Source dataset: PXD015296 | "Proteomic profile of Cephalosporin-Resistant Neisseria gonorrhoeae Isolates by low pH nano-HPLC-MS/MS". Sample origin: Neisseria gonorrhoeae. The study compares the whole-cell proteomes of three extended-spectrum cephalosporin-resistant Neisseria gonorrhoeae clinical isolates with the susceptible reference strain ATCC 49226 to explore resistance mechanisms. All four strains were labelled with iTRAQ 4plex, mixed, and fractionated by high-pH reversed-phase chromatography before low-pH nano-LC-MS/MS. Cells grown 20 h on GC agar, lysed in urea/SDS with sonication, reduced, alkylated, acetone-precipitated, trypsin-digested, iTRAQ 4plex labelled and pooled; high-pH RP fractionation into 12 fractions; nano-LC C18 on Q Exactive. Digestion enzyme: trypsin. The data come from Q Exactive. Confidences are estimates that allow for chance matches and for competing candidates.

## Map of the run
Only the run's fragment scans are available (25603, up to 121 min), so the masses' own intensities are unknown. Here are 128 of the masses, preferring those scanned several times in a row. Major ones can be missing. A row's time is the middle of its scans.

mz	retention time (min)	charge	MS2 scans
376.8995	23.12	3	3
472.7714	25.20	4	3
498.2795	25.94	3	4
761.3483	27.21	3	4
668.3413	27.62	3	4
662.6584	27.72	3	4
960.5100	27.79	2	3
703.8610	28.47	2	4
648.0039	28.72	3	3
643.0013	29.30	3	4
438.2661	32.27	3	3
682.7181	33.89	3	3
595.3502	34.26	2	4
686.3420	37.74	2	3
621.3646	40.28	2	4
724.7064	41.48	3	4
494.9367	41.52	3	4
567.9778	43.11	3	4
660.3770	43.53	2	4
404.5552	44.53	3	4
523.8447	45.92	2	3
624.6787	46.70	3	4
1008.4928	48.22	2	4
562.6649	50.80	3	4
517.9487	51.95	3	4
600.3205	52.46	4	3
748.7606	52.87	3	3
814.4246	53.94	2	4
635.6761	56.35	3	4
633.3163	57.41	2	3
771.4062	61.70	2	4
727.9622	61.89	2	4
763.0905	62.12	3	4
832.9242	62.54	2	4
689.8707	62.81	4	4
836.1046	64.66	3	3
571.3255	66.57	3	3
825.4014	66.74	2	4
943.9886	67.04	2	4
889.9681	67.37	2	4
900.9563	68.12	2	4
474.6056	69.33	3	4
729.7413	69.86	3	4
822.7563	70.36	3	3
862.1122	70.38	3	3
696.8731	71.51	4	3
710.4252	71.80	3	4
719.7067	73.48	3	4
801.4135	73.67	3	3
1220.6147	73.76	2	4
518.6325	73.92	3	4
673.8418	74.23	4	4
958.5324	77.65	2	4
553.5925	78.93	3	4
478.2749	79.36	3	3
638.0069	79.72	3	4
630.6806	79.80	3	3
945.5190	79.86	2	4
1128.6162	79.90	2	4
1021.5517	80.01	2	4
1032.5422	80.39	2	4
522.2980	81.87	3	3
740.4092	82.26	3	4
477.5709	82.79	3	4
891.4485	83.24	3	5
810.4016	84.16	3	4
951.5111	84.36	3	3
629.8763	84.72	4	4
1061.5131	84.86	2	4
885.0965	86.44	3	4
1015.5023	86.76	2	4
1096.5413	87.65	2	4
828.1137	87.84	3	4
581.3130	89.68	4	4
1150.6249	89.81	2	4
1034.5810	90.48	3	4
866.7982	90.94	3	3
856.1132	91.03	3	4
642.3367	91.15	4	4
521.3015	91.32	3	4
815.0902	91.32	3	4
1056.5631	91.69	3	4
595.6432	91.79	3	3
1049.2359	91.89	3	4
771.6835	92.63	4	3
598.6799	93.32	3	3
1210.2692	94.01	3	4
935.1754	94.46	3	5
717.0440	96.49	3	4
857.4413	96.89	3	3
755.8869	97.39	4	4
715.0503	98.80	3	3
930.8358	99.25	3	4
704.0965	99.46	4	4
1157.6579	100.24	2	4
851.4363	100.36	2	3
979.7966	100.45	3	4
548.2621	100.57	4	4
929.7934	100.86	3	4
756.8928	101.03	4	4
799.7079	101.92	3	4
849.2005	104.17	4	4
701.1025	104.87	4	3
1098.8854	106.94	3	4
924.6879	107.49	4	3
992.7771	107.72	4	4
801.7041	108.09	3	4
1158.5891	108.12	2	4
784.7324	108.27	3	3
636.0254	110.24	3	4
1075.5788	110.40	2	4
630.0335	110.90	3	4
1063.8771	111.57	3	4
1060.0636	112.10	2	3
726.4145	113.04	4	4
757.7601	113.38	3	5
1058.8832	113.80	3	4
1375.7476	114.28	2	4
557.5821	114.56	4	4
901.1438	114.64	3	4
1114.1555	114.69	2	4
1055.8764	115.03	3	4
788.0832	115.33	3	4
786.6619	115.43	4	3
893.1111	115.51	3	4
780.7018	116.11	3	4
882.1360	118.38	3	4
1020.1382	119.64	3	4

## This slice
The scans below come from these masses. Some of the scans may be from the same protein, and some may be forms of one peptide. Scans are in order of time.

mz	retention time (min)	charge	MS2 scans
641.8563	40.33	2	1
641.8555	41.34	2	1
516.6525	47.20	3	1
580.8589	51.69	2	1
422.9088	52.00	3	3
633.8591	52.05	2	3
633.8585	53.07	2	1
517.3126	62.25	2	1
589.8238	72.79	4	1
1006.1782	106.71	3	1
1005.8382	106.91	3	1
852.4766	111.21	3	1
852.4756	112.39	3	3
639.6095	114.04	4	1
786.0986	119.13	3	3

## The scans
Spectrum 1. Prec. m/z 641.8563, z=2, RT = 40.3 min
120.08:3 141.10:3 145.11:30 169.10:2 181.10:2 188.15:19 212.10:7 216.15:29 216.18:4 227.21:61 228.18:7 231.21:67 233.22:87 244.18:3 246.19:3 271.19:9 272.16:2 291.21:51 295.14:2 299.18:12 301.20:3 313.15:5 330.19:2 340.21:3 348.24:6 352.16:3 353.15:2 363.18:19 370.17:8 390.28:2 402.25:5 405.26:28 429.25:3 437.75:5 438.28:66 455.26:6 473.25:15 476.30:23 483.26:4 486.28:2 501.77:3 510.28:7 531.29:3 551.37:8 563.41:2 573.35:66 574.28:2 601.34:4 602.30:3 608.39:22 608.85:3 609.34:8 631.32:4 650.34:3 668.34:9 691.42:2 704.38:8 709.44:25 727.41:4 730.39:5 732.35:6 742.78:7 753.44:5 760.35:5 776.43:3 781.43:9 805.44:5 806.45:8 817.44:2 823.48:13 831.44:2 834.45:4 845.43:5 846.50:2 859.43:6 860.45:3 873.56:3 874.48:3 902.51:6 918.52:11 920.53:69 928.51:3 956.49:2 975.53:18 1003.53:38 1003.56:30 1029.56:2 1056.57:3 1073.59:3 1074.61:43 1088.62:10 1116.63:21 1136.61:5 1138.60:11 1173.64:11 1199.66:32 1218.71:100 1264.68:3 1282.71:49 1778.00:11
Fragment annotation: immonium F at 120.08; tag ion at 145.11; a1 at 188.15; b1 at 216.15; TGI internal at 272.16; y1 at 291.21; PNT-H2O internal at 295.14; b2-CH4SO at 299.18; PNT internal at 313.15; b2 at 363.18; PNTG internal at 370.17; y2 at 438.28; PNTGI internal at 483.26; b4-CH4SO at 510.28; y3 at 551.37; b4 at 574.28; y4 at 608.39; b6-CH4SO at 668.34; y5-H2O at 691.42; y5 at 709.44; b6 at 732.35; b7-CH4SO at 781.43; y6-NH3 at 806.45; a7 at 817.44; y6 at 823.48; b7 at 845.43; y7 at 920.53; b8-CH4SO at 928.51; parent at 1282.71
ID: (itraq4)-AM(ox)PNTGIFK(itraq4) - high, 99%

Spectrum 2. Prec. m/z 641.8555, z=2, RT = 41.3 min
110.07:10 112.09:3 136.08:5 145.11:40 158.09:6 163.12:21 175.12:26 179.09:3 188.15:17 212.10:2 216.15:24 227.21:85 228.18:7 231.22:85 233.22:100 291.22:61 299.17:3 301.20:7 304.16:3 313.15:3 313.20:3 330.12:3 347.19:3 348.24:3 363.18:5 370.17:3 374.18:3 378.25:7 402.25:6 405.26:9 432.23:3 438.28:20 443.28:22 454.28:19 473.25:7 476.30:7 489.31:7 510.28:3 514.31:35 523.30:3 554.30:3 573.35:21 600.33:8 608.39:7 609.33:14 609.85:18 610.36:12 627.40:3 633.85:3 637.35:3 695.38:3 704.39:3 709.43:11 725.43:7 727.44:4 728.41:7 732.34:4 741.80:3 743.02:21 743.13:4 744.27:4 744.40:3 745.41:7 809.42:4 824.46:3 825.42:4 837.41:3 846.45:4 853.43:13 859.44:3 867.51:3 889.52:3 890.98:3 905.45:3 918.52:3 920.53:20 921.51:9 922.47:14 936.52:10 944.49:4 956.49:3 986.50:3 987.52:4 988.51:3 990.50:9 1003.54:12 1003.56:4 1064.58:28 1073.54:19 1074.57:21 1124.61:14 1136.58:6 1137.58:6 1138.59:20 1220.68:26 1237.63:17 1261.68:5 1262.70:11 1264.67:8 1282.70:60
Same precursor as scan 1. The peaks in common include scan 1's b1, b2, b6, y1, y2, y4, y5 and y7.
Fragment annotation: tag ion at 145.11; a1 at 188.15; b1 at 216.15; y1 at 291.22; b2 at 363.18; y2 at 438.28; y4 at 608.39; y5 at 709.43; b6 at 732.34; y7 at 920.53; y8-CH4SO at 1003.56; parent at 1282.70
ID: (itraq4)-AM(ox)PNTGIFK(itraq4) - fairly high, 90%

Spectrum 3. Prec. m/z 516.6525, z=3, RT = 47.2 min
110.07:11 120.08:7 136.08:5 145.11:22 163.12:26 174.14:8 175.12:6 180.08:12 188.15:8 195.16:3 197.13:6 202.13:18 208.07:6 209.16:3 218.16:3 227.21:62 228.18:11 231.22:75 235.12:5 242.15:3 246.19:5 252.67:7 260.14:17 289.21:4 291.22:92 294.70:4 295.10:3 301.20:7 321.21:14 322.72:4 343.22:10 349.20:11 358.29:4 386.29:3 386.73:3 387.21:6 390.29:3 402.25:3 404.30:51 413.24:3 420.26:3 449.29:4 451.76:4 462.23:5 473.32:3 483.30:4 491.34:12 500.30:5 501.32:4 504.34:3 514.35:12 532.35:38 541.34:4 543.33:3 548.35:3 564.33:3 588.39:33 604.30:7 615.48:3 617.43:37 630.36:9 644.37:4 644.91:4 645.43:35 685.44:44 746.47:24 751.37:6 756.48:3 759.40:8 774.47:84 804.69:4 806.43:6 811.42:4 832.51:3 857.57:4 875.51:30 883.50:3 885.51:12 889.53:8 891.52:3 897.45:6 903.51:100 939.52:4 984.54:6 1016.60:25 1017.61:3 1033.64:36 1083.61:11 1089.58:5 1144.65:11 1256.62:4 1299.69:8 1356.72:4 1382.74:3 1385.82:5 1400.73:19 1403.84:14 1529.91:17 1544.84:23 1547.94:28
Fragment annotation: tag ion at 145.11; b1 at 260.14; y1 at 291.22; y2-H2O at 386.29; y2 at 404.30; y7-NH3++ at 500.30; a2 at 504.34; y3-H2O at 514.35; a3 at 617.43; y8++ at 644.91; y4 at 645.43; a4 at 746.47; y5-H2O at 756.48; b4 at 774.47; a5 at 875.51; b5 at 903.51; b6 at 1016.60; b7 at 1144.65; parent at 1547.94
ID: (itraq4)-N(deam)K(itraq4)IEELQIK(itraq4) - fairly high, 95%

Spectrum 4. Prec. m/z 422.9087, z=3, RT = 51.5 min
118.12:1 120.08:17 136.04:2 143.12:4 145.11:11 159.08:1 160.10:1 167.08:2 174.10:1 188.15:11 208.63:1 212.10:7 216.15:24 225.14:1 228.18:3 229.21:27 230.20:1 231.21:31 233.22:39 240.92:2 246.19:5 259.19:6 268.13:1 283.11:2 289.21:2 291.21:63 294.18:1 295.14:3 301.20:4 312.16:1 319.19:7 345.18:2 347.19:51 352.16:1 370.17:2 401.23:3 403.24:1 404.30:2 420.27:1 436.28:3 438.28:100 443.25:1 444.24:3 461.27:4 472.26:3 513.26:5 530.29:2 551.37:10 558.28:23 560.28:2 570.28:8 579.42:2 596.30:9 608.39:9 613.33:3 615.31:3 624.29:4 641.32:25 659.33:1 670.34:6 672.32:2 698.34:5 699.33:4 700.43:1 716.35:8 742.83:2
Against scan 2, the neutral mass is about 15.99 Da lighter. Shared peaks include scan 2's b1, y1, y2 and y4. Shifted by that mass: that scan's b2 to 347.19, b6 to 716.35.
Fragment annotation: immonium F at 120.08; tag ion at 145.11; TG internal at 159.08; a1 at 188.15; PN internal at 212.10; b1 at 216.15; y1 at 291.21; a2 at 319.19; b2 at 347.19; PNTG internal at 370.17; y2-H2O at 420.27; y2 at 438.28; b3 at 444.24; a4 at 530.29; y3 at 551.37; b4 at 558.28; y4 at 608.39; b5-H2O at 641.32; b5 at 659.33; b6-H2O at 698.34; b6 at 716.35
ID: (itraq4)-AMPNTGIFK(itraq4) - high, 99%

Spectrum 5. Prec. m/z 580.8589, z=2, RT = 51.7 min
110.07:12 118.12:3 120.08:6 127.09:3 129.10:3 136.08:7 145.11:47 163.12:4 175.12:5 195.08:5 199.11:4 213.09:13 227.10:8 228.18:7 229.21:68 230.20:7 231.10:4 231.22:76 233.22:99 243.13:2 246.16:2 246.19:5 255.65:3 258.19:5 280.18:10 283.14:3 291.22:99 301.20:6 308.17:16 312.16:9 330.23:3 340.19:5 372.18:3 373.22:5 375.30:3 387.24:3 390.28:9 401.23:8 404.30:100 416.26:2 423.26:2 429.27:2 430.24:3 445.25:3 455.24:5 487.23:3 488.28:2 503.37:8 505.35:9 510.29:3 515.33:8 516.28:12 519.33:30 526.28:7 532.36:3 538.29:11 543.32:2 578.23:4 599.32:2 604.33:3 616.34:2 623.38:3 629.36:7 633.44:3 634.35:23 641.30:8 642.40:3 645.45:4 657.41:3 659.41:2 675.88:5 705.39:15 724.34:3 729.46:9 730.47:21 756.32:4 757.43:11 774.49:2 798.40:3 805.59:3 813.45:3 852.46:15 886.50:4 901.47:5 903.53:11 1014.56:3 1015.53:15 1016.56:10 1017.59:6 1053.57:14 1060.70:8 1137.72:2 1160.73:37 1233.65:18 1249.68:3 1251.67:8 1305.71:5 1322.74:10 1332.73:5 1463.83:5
Relative to scan 3, this peptide measures about 387.23 Da lighter. Shared peaks include scan 3's y1, y2 and y4. Shifted by that mass: that scan's b4 to 387.24 (b2 here), b5 to 516.28 (b3 here), b6 to 629.36 (b4 here).
Fragment annotation: tag ion at 145.11; a1 at 230.20; b1 at 258.19; y1 at 291.22; EEL internal at 372.18; b2 at 387.24; y2 at 404.30; a3 at 488.28; y3-NH3 at 515.33; b3 at 516.28; y3 at 532.36; b4 at 629.36; y4 at 645.45; y5 at 774.49; y6-NH3 at 886.50; y6 at 903.53
ID: (itraq4)-IEELQIK(itraq4) - high, 99%

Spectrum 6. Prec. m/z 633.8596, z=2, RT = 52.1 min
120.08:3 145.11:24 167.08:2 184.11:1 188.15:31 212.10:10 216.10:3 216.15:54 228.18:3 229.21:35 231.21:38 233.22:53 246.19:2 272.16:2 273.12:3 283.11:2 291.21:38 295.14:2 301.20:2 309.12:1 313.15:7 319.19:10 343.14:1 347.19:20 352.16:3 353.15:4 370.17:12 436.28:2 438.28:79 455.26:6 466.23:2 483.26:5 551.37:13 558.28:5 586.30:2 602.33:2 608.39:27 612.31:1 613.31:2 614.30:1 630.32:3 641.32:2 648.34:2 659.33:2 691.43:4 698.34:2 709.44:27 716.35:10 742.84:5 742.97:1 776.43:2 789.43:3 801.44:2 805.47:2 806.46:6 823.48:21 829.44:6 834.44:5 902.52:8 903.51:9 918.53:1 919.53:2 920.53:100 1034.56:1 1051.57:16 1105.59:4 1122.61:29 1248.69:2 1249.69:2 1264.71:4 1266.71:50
The same neutral mass as scan 4, at another charge. Shared peaks include that scan's b2, b4, b5, b6, y1, y2, y3 and y4.
Fragment annotation: immonium F at 120.08; tag ion at 145.11; PN-CO internal at 184.11; a1 at 188.15; PN internal at 212.10; NT internal at 216.10; b1 at 216.15; TGI internal at 272.16; NTG internal at 273.12; y1 at 291.21; PNT-H2O internal at 295.14; PNT internal at 313.15; a2 at 319.19; MPN internal at 343.14; b2 at 347.19; PNTG internal at 370.17; y2 at 438.28; PNTGI internal at 483.26; y3 at 551.37; b4 at 558.28; y4 at 608.39; PNTGIF internal at 630.32; b5-H2O at 641.32; b5 at 659.33; y5-H2O at 691.43; b6-H2O at 698.34; y5 at 709.44; b6 at 716.35; a7 at 801.44; y6-H2O at 805.47; y6-NH3 at 806.46; y6 at 823.48; b7 at 829.44; y7-H2O at 902.52; y7-NH3 at 903.51; y7 at 920.53; y8 at 1051.57; parent at 1266.71
ID: (itraq4)-AMPNTGIFK(itraq4) - high, 99%

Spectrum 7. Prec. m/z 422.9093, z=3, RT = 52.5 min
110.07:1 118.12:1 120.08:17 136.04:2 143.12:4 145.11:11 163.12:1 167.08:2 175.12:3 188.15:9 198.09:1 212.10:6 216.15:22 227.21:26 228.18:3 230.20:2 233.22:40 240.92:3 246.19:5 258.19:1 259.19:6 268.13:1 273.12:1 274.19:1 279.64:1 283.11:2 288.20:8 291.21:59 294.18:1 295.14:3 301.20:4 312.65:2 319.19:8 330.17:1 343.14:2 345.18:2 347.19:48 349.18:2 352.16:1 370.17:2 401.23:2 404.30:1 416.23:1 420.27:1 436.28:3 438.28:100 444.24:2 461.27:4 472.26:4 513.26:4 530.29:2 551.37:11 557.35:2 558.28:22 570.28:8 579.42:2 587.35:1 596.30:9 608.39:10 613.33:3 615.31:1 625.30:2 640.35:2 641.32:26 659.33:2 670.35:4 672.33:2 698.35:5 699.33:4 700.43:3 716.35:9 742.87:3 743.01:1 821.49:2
The same neutral mass as scan 6, at another charge and at about the same time. The peaks in common include that scan's b2, b4, b5, b6, y1, y2, y3 and y4.
Fragment annotation: immonium F at 120.08; tag ion at 145.11; a1 at 188.15; PN internal at 212.10; b1 at 216.15; NTG internal at 273.12; y1-NH3 at 274.19; y1 at 291.21; a2 at 319.19; MPN internal at 343.14; b2 at 347.19; PNTG internal at 370.17; y2-H2O at 420.27; y2 at 438.28; b3 at 444.24; a4 at 530.29; y3 at 551.37; b4 at 558.28; y4 at 608.39; b5-H2O at 641.32; b5 at 659.33; b6-H2O at 698.35; b6-NH3 at 699.33; b6 at 716.35
ID: (itraq4)-AMPNTGIFK(itraq4) - high, 99%

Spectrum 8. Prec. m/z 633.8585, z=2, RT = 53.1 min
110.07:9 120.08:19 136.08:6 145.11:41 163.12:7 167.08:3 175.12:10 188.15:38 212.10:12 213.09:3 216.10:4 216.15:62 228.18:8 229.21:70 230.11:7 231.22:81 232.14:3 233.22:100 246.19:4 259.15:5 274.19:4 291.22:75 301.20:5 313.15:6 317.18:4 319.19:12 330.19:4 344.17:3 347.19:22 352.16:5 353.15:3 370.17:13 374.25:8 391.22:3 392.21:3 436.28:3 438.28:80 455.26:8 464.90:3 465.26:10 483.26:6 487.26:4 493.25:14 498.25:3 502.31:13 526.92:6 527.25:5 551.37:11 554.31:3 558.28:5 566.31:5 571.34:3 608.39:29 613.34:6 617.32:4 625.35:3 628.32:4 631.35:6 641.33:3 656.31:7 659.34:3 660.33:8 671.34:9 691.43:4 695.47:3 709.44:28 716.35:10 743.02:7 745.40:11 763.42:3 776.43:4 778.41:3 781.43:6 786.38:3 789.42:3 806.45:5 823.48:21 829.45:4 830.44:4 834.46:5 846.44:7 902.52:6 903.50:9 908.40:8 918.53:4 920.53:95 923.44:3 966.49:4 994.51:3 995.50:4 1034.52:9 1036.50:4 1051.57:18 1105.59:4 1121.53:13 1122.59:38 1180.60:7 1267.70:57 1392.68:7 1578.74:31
The same neutral mass as scan 4, in a different charge state, but 2 min later. The peaks in common include that scan's b2, b4, b5, b6, y1, y2, y3 and y4.
Fragment annotation: immonium F at 120.08; tag ion at 145.11; a1 at 188.15; PN internal at 212.10; b1 at 216.15; y1-NH3 at 274.19; y1 at 291.22; PNT internal at 313.15; a2 at 319.19; b2 at 347.19; PNTG internal at 370.17; y2 at 438.28; PNTGI internal at 483.26; y3 at 551.37; b4 at 558.28; y4 at 608.39; parent-NH3++ at 625.35; b5-H2O at 641.33; b5 at 659.34; y5-H2O at 691.43; y5 at 709.44; b6 at 716.35; y6-NH3 at 806.45; y6 at 823.48; b7 at 829.45; y7-H2O at 902.52; y7-NH3 at 903.50; y7 at 920.53; y8 at 1051.57
ID: (itraq4)-AMPNTGIFK(itraq4) - high, 99%

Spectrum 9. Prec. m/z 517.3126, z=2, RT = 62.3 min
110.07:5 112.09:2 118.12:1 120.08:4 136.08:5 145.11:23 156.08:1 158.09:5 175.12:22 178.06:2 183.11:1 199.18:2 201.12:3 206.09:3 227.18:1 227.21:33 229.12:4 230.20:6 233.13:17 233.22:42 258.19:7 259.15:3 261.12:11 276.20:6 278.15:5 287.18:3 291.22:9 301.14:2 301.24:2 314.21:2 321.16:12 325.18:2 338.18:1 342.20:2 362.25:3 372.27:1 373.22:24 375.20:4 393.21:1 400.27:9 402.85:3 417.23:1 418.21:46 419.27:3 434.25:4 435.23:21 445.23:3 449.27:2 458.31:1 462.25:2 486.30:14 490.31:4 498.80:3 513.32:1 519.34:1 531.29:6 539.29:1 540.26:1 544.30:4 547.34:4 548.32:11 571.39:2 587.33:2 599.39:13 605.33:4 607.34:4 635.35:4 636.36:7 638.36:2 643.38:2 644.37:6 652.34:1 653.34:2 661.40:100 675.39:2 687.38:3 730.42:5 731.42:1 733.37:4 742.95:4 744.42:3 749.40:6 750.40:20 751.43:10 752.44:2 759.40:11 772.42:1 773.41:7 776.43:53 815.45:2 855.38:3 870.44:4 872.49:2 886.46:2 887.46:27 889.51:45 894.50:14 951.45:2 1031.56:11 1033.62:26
Fragment annotation: immonium R-NH3 at 112.09; immonium Y at 136.08; tag ion at 145.11; y1-NH3 at 158.09; y1 at 175.12; LL-CO internal at 199.18; N(deam)L-CO internal at 201.12; LL internal at 227.18; N(deam)L internal at 229.12; a1 at 230.20; PY-CO internal at 233.13; b1 at 258.19; PY internal at 261.12; y2-NH3 at 321.16; y2 at 338.18; N(deam)LL internal at 342.20; b2 at 373.22; y3-H2O at 417.23; y3-NH3 at 418.21; y3 at 435.23; a3 at 458.31; b3 at 486.30; y4-NH3 at 531.29; y4 at 548.32; a4 at 571.39; b4 at 599.39; y5-NH3 at 644.37; y5 at 661.40; y6-NH3 at 759.40; y6 at 776.43; parent at 1033.62
ID: (itraq4)-IN(deam)LLPYR - high, 99%

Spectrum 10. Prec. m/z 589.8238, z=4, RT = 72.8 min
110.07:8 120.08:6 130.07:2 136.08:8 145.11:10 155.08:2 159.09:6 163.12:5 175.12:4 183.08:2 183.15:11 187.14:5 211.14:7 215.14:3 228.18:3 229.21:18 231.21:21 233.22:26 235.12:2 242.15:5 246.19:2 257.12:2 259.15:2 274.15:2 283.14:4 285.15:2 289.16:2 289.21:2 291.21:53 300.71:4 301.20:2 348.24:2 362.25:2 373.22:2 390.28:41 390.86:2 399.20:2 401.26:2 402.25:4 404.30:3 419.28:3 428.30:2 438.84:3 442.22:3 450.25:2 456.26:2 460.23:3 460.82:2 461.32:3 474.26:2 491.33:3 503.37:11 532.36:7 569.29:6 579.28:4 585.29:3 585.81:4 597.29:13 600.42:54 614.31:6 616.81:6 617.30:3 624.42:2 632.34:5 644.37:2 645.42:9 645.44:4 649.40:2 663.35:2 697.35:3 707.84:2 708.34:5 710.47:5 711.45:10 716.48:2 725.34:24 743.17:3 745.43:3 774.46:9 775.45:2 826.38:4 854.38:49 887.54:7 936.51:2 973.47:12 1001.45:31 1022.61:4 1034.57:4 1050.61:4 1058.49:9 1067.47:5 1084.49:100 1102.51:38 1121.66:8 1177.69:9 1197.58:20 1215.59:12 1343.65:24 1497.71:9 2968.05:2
Fragment annotation: immonium H at 110.07; immonium F at 120.08; tag ion at 145.11; PI-CO internal at 183.15; TL-CO internal at 187.14; PI internal at 211.14; TL internal at 215.14; LQ internal at 242.15; b1 at 259.15; y1 at 291.21; y4++ at 300.71; y2 at 390.28; b3-H2O at 442.22; b3 at 460.23; y3 at 503.37; a4 at 569.29; b4-H2O at 579.28; b4 at 597.29; y4 at 600.42; a5 at 697.35; b11++ at 707.84; y5-NH3 at 711.45; b5 at 725.34; b6 at 854.38; b7 at 1001.45; b8-H2O at 1084.49; b9-H2O at 1197.58; b9 at 1215.59; b10 at 1343.65
ID: (itraq4)-NNSHQEFTLQATLQPIVK(itraq4) - fairly high, 90%
Another precursor seems to contribute: (itraq4)-LK(itraq4)DELYAILQK(itraq4)/3 at m/z 589.36, with y2 at 419.28; y3 at 532.36; b3 at 645.42; y4 at 645.44; y5 at 716.48; b4 at 774.46; b5 at 887.54; b6 at 1050.61

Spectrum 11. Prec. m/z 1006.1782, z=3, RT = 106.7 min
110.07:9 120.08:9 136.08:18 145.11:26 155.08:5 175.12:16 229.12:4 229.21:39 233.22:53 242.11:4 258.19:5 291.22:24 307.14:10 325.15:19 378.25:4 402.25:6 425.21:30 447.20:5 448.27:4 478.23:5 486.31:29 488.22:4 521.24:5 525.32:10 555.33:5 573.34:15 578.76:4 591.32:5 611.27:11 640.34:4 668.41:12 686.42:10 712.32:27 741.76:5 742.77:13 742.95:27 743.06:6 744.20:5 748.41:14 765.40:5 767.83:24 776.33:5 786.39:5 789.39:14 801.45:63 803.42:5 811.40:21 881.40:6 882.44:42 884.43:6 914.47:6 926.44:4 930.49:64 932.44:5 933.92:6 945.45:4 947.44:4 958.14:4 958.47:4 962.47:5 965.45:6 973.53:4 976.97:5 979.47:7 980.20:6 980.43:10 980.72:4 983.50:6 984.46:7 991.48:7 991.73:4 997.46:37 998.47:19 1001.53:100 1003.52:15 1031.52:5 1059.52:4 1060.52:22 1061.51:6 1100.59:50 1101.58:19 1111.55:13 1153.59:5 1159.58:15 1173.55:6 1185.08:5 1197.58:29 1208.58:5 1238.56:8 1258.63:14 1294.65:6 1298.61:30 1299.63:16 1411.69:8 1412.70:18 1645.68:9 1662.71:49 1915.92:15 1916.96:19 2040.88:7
Fragment annotation: immonium Y at 136.08; tag ion at 145.11; PG internal at 155.08; y1 at 175.12; LD internal at 229.12; PGS internal at 242.11; b1 at 258.19; y3 at 425.21; b3 at 486.31; b4-H2O at 555.33; b4 at 573.34; y5 at 611.27; b5-H2O at 668.41; b5 at 686.42; y6 at 712.32; b6 at 801.45; y7 at 811.40; y8 at 882.44; b7 at 930.49; a8 at 973.53; y9-H2O at 979.47; y9-NH3 at 980.43; b8-H2O at 983.50; y9 at 997.46; b8 at 1001.53; b9 at 1100.59; y11 at 1197.58; y12 at 1298.61; y13 at 1411.69; y18 at 1916.96
ID: (itraq4)-ILDSLN(deam)EAVPGSTYLTSLDAVTADSYR - high, 99%

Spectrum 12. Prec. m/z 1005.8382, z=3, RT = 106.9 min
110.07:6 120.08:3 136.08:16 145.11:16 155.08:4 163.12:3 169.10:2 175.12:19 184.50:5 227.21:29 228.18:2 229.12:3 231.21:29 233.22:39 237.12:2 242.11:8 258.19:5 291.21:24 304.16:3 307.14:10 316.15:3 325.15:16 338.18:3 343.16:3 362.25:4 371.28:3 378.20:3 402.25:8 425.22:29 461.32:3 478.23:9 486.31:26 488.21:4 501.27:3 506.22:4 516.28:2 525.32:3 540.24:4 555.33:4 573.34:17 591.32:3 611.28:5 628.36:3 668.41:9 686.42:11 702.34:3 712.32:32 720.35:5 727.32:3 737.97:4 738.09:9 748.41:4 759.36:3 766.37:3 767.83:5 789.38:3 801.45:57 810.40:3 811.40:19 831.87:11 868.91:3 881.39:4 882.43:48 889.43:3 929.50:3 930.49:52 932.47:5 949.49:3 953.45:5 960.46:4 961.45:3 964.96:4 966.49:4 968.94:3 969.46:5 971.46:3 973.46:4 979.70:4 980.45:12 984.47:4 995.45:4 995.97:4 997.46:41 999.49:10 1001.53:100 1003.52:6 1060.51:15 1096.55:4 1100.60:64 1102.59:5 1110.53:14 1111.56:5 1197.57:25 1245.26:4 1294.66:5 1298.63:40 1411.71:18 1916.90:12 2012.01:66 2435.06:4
Against scan 11, this peptide measures about 1.02 Da lighter. Shared peaks include scan 11's y5, y6, y7, y8, y9, y11, y12 and y13.
Fragment annotation: immonium Y at 136.08; tag ion at 145.11; y1 at 175.12; PGS internal at 242.11; b1 at 258.19; LDS internal at 316.15; y2 at 338.18; PGST internal at 343.16; b2 at 371.28; TYL internal at 378.20; y3 at 425.22; b3 at 486.31; PGSTY internal at 506.22; y4 at 540.24; b4-H2O at 555.33; b4 at 573.34; y5 at 611.28; b5-H2O at 668.41; b5 at 686.42; y6 at 712.32; y7 at 811.40; y8 at 882.43; b7 at 929.50; y9 at 997.46; y19-H2O++ at 999.49; y10 at 1110.53; y11 at 1197.57; y12 at 1298.63; y13 at 1411.71; y18 at 1916.90
ID: (itraq4)-ILDSLNEAVPGSTYLTSLDAVTADSYR - fairly high, 90%

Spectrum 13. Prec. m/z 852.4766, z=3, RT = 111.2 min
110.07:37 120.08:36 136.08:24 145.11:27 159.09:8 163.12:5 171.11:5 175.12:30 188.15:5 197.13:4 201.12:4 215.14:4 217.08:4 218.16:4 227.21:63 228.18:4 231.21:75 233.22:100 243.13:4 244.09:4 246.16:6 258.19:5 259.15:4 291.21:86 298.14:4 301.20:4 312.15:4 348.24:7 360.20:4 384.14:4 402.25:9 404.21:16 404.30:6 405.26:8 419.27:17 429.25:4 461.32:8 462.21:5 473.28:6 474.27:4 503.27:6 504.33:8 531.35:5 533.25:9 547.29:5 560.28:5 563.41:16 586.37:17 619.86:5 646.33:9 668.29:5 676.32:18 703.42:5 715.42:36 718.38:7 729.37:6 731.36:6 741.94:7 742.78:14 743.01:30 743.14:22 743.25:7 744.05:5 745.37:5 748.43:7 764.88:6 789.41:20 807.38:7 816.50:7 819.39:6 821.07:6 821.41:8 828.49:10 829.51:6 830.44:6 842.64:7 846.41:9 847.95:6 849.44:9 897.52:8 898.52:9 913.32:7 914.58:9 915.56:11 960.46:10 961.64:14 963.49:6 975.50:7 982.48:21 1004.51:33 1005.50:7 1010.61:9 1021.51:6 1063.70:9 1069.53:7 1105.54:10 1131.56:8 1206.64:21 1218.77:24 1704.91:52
Fragment annotation: immonium H at 110.07; tag ion at 145.11; b1 at 259.15; y1 at 291.21; b2 at 360.20; y2-NH3 at 402.25; y2 at 419.27; b3 at 473.28; b4 at 586.37; b5 at 715.42; y5 at 748.43; b6 at 828.49; b14++ at 847.95; b7-H2O at 897.52; b8-H2O at 1010.61; y9 at 1206.64
ID: (itraq4)-NTLLEISIAHLDTELSEIQK(itraq4) - high, 99%

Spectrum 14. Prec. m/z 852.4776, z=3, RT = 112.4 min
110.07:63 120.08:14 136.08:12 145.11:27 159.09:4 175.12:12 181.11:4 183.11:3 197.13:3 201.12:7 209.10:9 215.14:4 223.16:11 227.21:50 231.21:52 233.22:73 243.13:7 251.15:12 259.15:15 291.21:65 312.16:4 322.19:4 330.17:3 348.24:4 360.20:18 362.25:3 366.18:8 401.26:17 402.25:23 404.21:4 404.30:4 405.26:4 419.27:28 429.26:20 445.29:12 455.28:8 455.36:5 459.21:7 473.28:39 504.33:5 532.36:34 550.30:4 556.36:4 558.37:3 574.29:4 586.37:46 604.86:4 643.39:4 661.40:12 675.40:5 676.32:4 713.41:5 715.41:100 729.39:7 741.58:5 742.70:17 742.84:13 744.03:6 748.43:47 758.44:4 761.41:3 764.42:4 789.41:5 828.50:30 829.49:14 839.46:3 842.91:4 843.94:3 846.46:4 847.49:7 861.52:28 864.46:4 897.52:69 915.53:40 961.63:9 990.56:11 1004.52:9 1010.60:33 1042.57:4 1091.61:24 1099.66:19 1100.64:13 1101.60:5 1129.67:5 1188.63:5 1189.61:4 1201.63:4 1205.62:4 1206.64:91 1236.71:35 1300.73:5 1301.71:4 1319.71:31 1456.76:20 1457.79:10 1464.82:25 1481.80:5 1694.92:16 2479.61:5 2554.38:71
The same precursor as scan 13. Recurring here: that scan's b3, b4, b5, b6, y1, y2, y5 and y9.
Fragment annotation: immonium H at 110.07; tag ion at 145.11; AH-CO internal at 181.11; IS-H2O internal at 183.11; TL-H2O internal at 197.13; IS internal at 201.12; AH internal at 209.10; TL internal at 215.14; HL-CO internal at 223.16; LE internal at 243.13; HL internal at 251.15; b1 at 259.15; y1 at 291.21; EIS-H2O internal at 312.16; IAH internal at 322.19; EIS internal at 330.17; b2 at 360.20; HLD internal at 366.18; y2-H2O at 401.26; y2-NH3 at 402.25; y2 at 419.27; a3 at 445.29; b3-H2O at 455.28; LDTE internal at 459.21; b3 at 473.28; y3 at 532.36; a4 at 558.37; b4 at 586.37; y4-H2O at 643.39; y4 at 661.40; b11++ at 675.40; b5 at 715.41; y5 at 748.43; y12++ at 764.42; b6 at 828.50; b14-NH3++ at 839.46; y6 at 861.52; y14++ at 864.46; b7-H2O at 897.52; b7 at 915.53; y7 at 990.56; b8-H2O at 1010.60; y8 at 1091.61; b9 at 1099.66; y9-H2O at 1188.63; y9-NH3 at 1189.61; y9 at 1206.64; b10 at 1236.71; y10-H2O at 1301.71; y10 at 1319.71; y11 at 1456.76; b12 at 1464.82; b14 at 1694.92
ID: (itraq4)-NTLLEISIAHLDTELSEIQK(itraq4) - high, 99%

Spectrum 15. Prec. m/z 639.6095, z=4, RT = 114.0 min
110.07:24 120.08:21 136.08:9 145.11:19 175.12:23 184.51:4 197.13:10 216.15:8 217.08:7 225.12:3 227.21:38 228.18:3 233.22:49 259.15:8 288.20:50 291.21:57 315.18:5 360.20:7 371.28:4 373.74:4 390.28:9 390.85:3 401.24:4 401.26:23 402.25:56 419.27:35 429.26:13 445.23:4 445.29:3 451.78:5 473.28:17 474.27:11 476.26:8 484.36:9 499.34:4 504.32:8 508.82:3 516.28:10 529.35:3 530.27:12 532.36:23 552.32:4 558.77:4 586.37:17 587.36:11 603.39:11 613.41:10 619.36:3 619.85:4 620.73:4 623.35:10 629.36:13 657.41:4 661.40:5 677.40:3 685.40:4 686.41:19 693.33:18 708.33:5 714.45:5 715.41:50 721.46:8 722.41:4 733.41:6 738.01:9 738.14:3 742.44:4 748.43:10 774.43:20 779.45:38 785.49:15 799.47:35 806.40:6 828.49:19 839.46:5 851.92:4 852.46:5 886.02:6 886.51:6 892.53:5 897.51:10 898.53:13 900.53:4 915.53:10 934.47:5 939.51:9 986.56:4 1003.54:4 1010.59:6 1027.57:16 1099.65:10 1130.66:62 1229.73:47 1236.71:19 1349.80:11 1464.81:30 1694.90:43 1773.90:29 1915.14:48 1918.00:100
The same neutral mass as scan 13, at another charge, but 3 min later. Shared peaks include scan 13's b2, b3, b4, b5, b6, y1, y2 and y5.
Fragment annotation: immonium H at 110.07; tag ion at 145.11; b1 at 259.15; y1 at 291.21; b2 at 360.20; y2-H2O at 401.26; y2-NH3 at 402.25; y2 at 419.27; a3 at 445.29; b3 at 473.28; y3 at 532.36; b4 at 586.37; y4 at 661.40; b5 at 715.41; y5 at 748.43; b13-H2O++ at 774.43; b6 at 828.49; b7-H2O at 897.51; b7 at 915.53; b16-NH3++ at 939.51; b17-H2O++ at 1003.54; b8-H2O at 1010.59; b9 at 1099.65; b10 at 1236.71; b11 at 1349.80; b12 at 1464.81; b14 at 1694.90
ID: (itraq4)-NTLLEISIAHLDTELSEIQK(itraq4) - high, 99%

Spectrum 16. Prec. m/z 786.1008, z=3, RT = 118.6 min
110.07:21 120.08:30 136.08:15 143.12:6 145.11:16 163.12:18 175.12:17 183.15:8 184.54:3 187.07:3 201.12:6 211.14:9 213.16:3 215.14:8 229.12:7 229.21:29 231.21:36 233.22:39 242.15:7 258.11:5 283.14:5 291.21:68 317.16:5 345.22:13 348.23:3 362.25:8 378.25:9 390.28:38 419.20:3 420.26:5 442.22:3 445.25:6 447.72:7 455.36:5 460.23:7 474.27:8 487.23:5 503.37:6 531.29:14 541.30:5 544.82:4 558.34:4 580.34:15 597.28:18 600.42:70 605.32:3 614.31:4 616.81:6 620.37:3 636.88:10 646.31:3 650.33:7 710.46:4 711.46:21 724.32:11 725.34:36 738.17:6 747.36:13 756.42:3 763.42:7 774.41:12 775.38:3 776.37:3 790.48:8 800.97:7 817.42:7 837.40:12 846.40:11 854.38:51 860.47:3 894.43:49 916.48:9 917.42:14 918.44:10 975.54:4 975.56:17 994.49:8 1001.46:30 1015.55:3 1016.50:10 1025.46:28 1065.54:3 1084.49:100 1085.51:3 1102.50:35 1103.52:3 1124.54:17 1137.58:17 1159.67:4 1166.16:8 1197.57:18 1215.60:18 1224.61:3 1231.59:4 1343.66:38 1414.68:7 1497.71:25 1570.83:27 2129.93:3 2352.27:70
The same neutral mass as scan 10, in a different charge state, but 46 min later. Recurring here: that scan's b6, b7, b9, b10, y1, y2, y3 and y4.
Fragment annotation: immonium H at 110.07; immonium F at 120.08; tag ion at 145.11; PI-CO internal at 183.15; PI internal at 211.14; IV internal at 213.16; TL internal at 215.14; LQ internal at 242.15; QE internal at 258.11; y1 at 291.21; y2 at 390.28; b3-H2O at 442.22; b3 at 460.23; y3 at 503.37; b4 at 597.28; y4 at 600.42; y5-NH3 at 711.46; b5 at 725.34; b6 at 854.38; b7 at 1001.46; b8-H2O at 1084.49; b8 at 1102.50; b9-H2O at 1197.57; b9 at 1215.60; b10 at 1343.66; b11 at 1414.68; b12-H2O at 1497.71
ID: (itraq4)-NNSHQEFTLQATLQPIVK(itraq4) - high, 99%
Another precursor seems to contribute: (itraq4)-TFNC(cam)GIGMVVIVAAEDADAVR/3 at m/z 784.74, with y1 at 175.12; y3 at 345.22; y5 at 531.29; y6 at 646.31; b5 at 724.32; b6 at 837.40; y8 at 846.40; b7 at 894.43; y10 at 1016.50; b8 at 1025.46; b9 at 1124.54

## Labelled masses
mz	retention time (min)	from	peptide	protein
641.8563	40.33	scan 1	(itraq4)-AM(ox)PNTGIFK(itraq4)	Pilus assembly protein PilP (Q5FAC9)
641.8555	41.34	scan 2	(itraq4)-AM(ox)PNTGIFK(itraq4)	Pilus assembly protein PilP (Q5FAC9)
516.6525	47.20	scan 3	(itraq4)-N(deam)K(itraq4)IEELQIK(itraq4)	Pilus assembly protein PilP (Q5FAC9)
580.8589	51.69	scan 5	(itraq4)-IEELQIK(itraq4)	Pilus assembly protein PilP (Q5FAC9)
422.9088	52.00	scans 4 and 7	(itraq4)-AMPNTGIFK(itraq4)	Pilus assembly protein PilP (Q5FAC9)
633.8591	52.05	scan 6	(itraq4)-AMPNTGIFK(itraq4)	Pilus assembly protein PilP (Q5FAC9)
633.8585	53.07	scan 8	(itraq4)-AMPNTGIFK(itraq4)	Pilus assembly protein PilP (Q5FAC9)
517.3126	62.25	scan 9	(itraq4)-IN(deam)LLPYR	Pilus assembly protein PilP (Q5FAC9)
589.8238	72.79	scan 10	(itraq4)-NNSHQEFTLQATLQPIVK(itraq4)	Pilus assembly protein PilP (Q5FAC9)
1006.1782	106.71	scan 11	(itraq4)-ILDSLN(deam)EAVPGSTYLTSLDAVTADSYR	Pilus assembly protein PilP (Q5FAC9)
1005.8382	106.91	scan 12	(itraq4)-ILDSLNEAVPGSTYLTSLDAVTADSYR	Pilus assembly protein PilP (Q5FAC9)
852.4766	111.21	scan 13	(itraq4)-NTLLEISIAHLDTELSEIQK(itraq4)	Pilus assembly protein PilP (Q5FAC9)
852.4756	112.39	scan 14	(itraq4)-NTLLEISIAHLDTELSEIQK(itraq4)	Pilus assembly protein PilP (Q5FAC9)
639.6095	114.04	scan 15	(itraq4)-NTLLEISIAHLDTELSEIQK(itraq4)	Pilus assembly protein PilP (Q5FAC9)
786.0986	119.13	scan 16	(itraq4)-NNSHQEFTLQATLQPIVK(itraq4)	Pilus assembly protein PilP (Q5FAC9)

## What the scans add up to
- Scans 1, 2, 3, 4, 5, 6, 7, 8, 9, 10, 11, 12, 13, 14, 15 and 16: 7 peptides of Pilus assembly protein PilP (NGO_0097, Q5FAC9). These scans cover residues 7-13, 57-76, 89-97, 104-130, 147-155 and 165-182 of its 199 residues.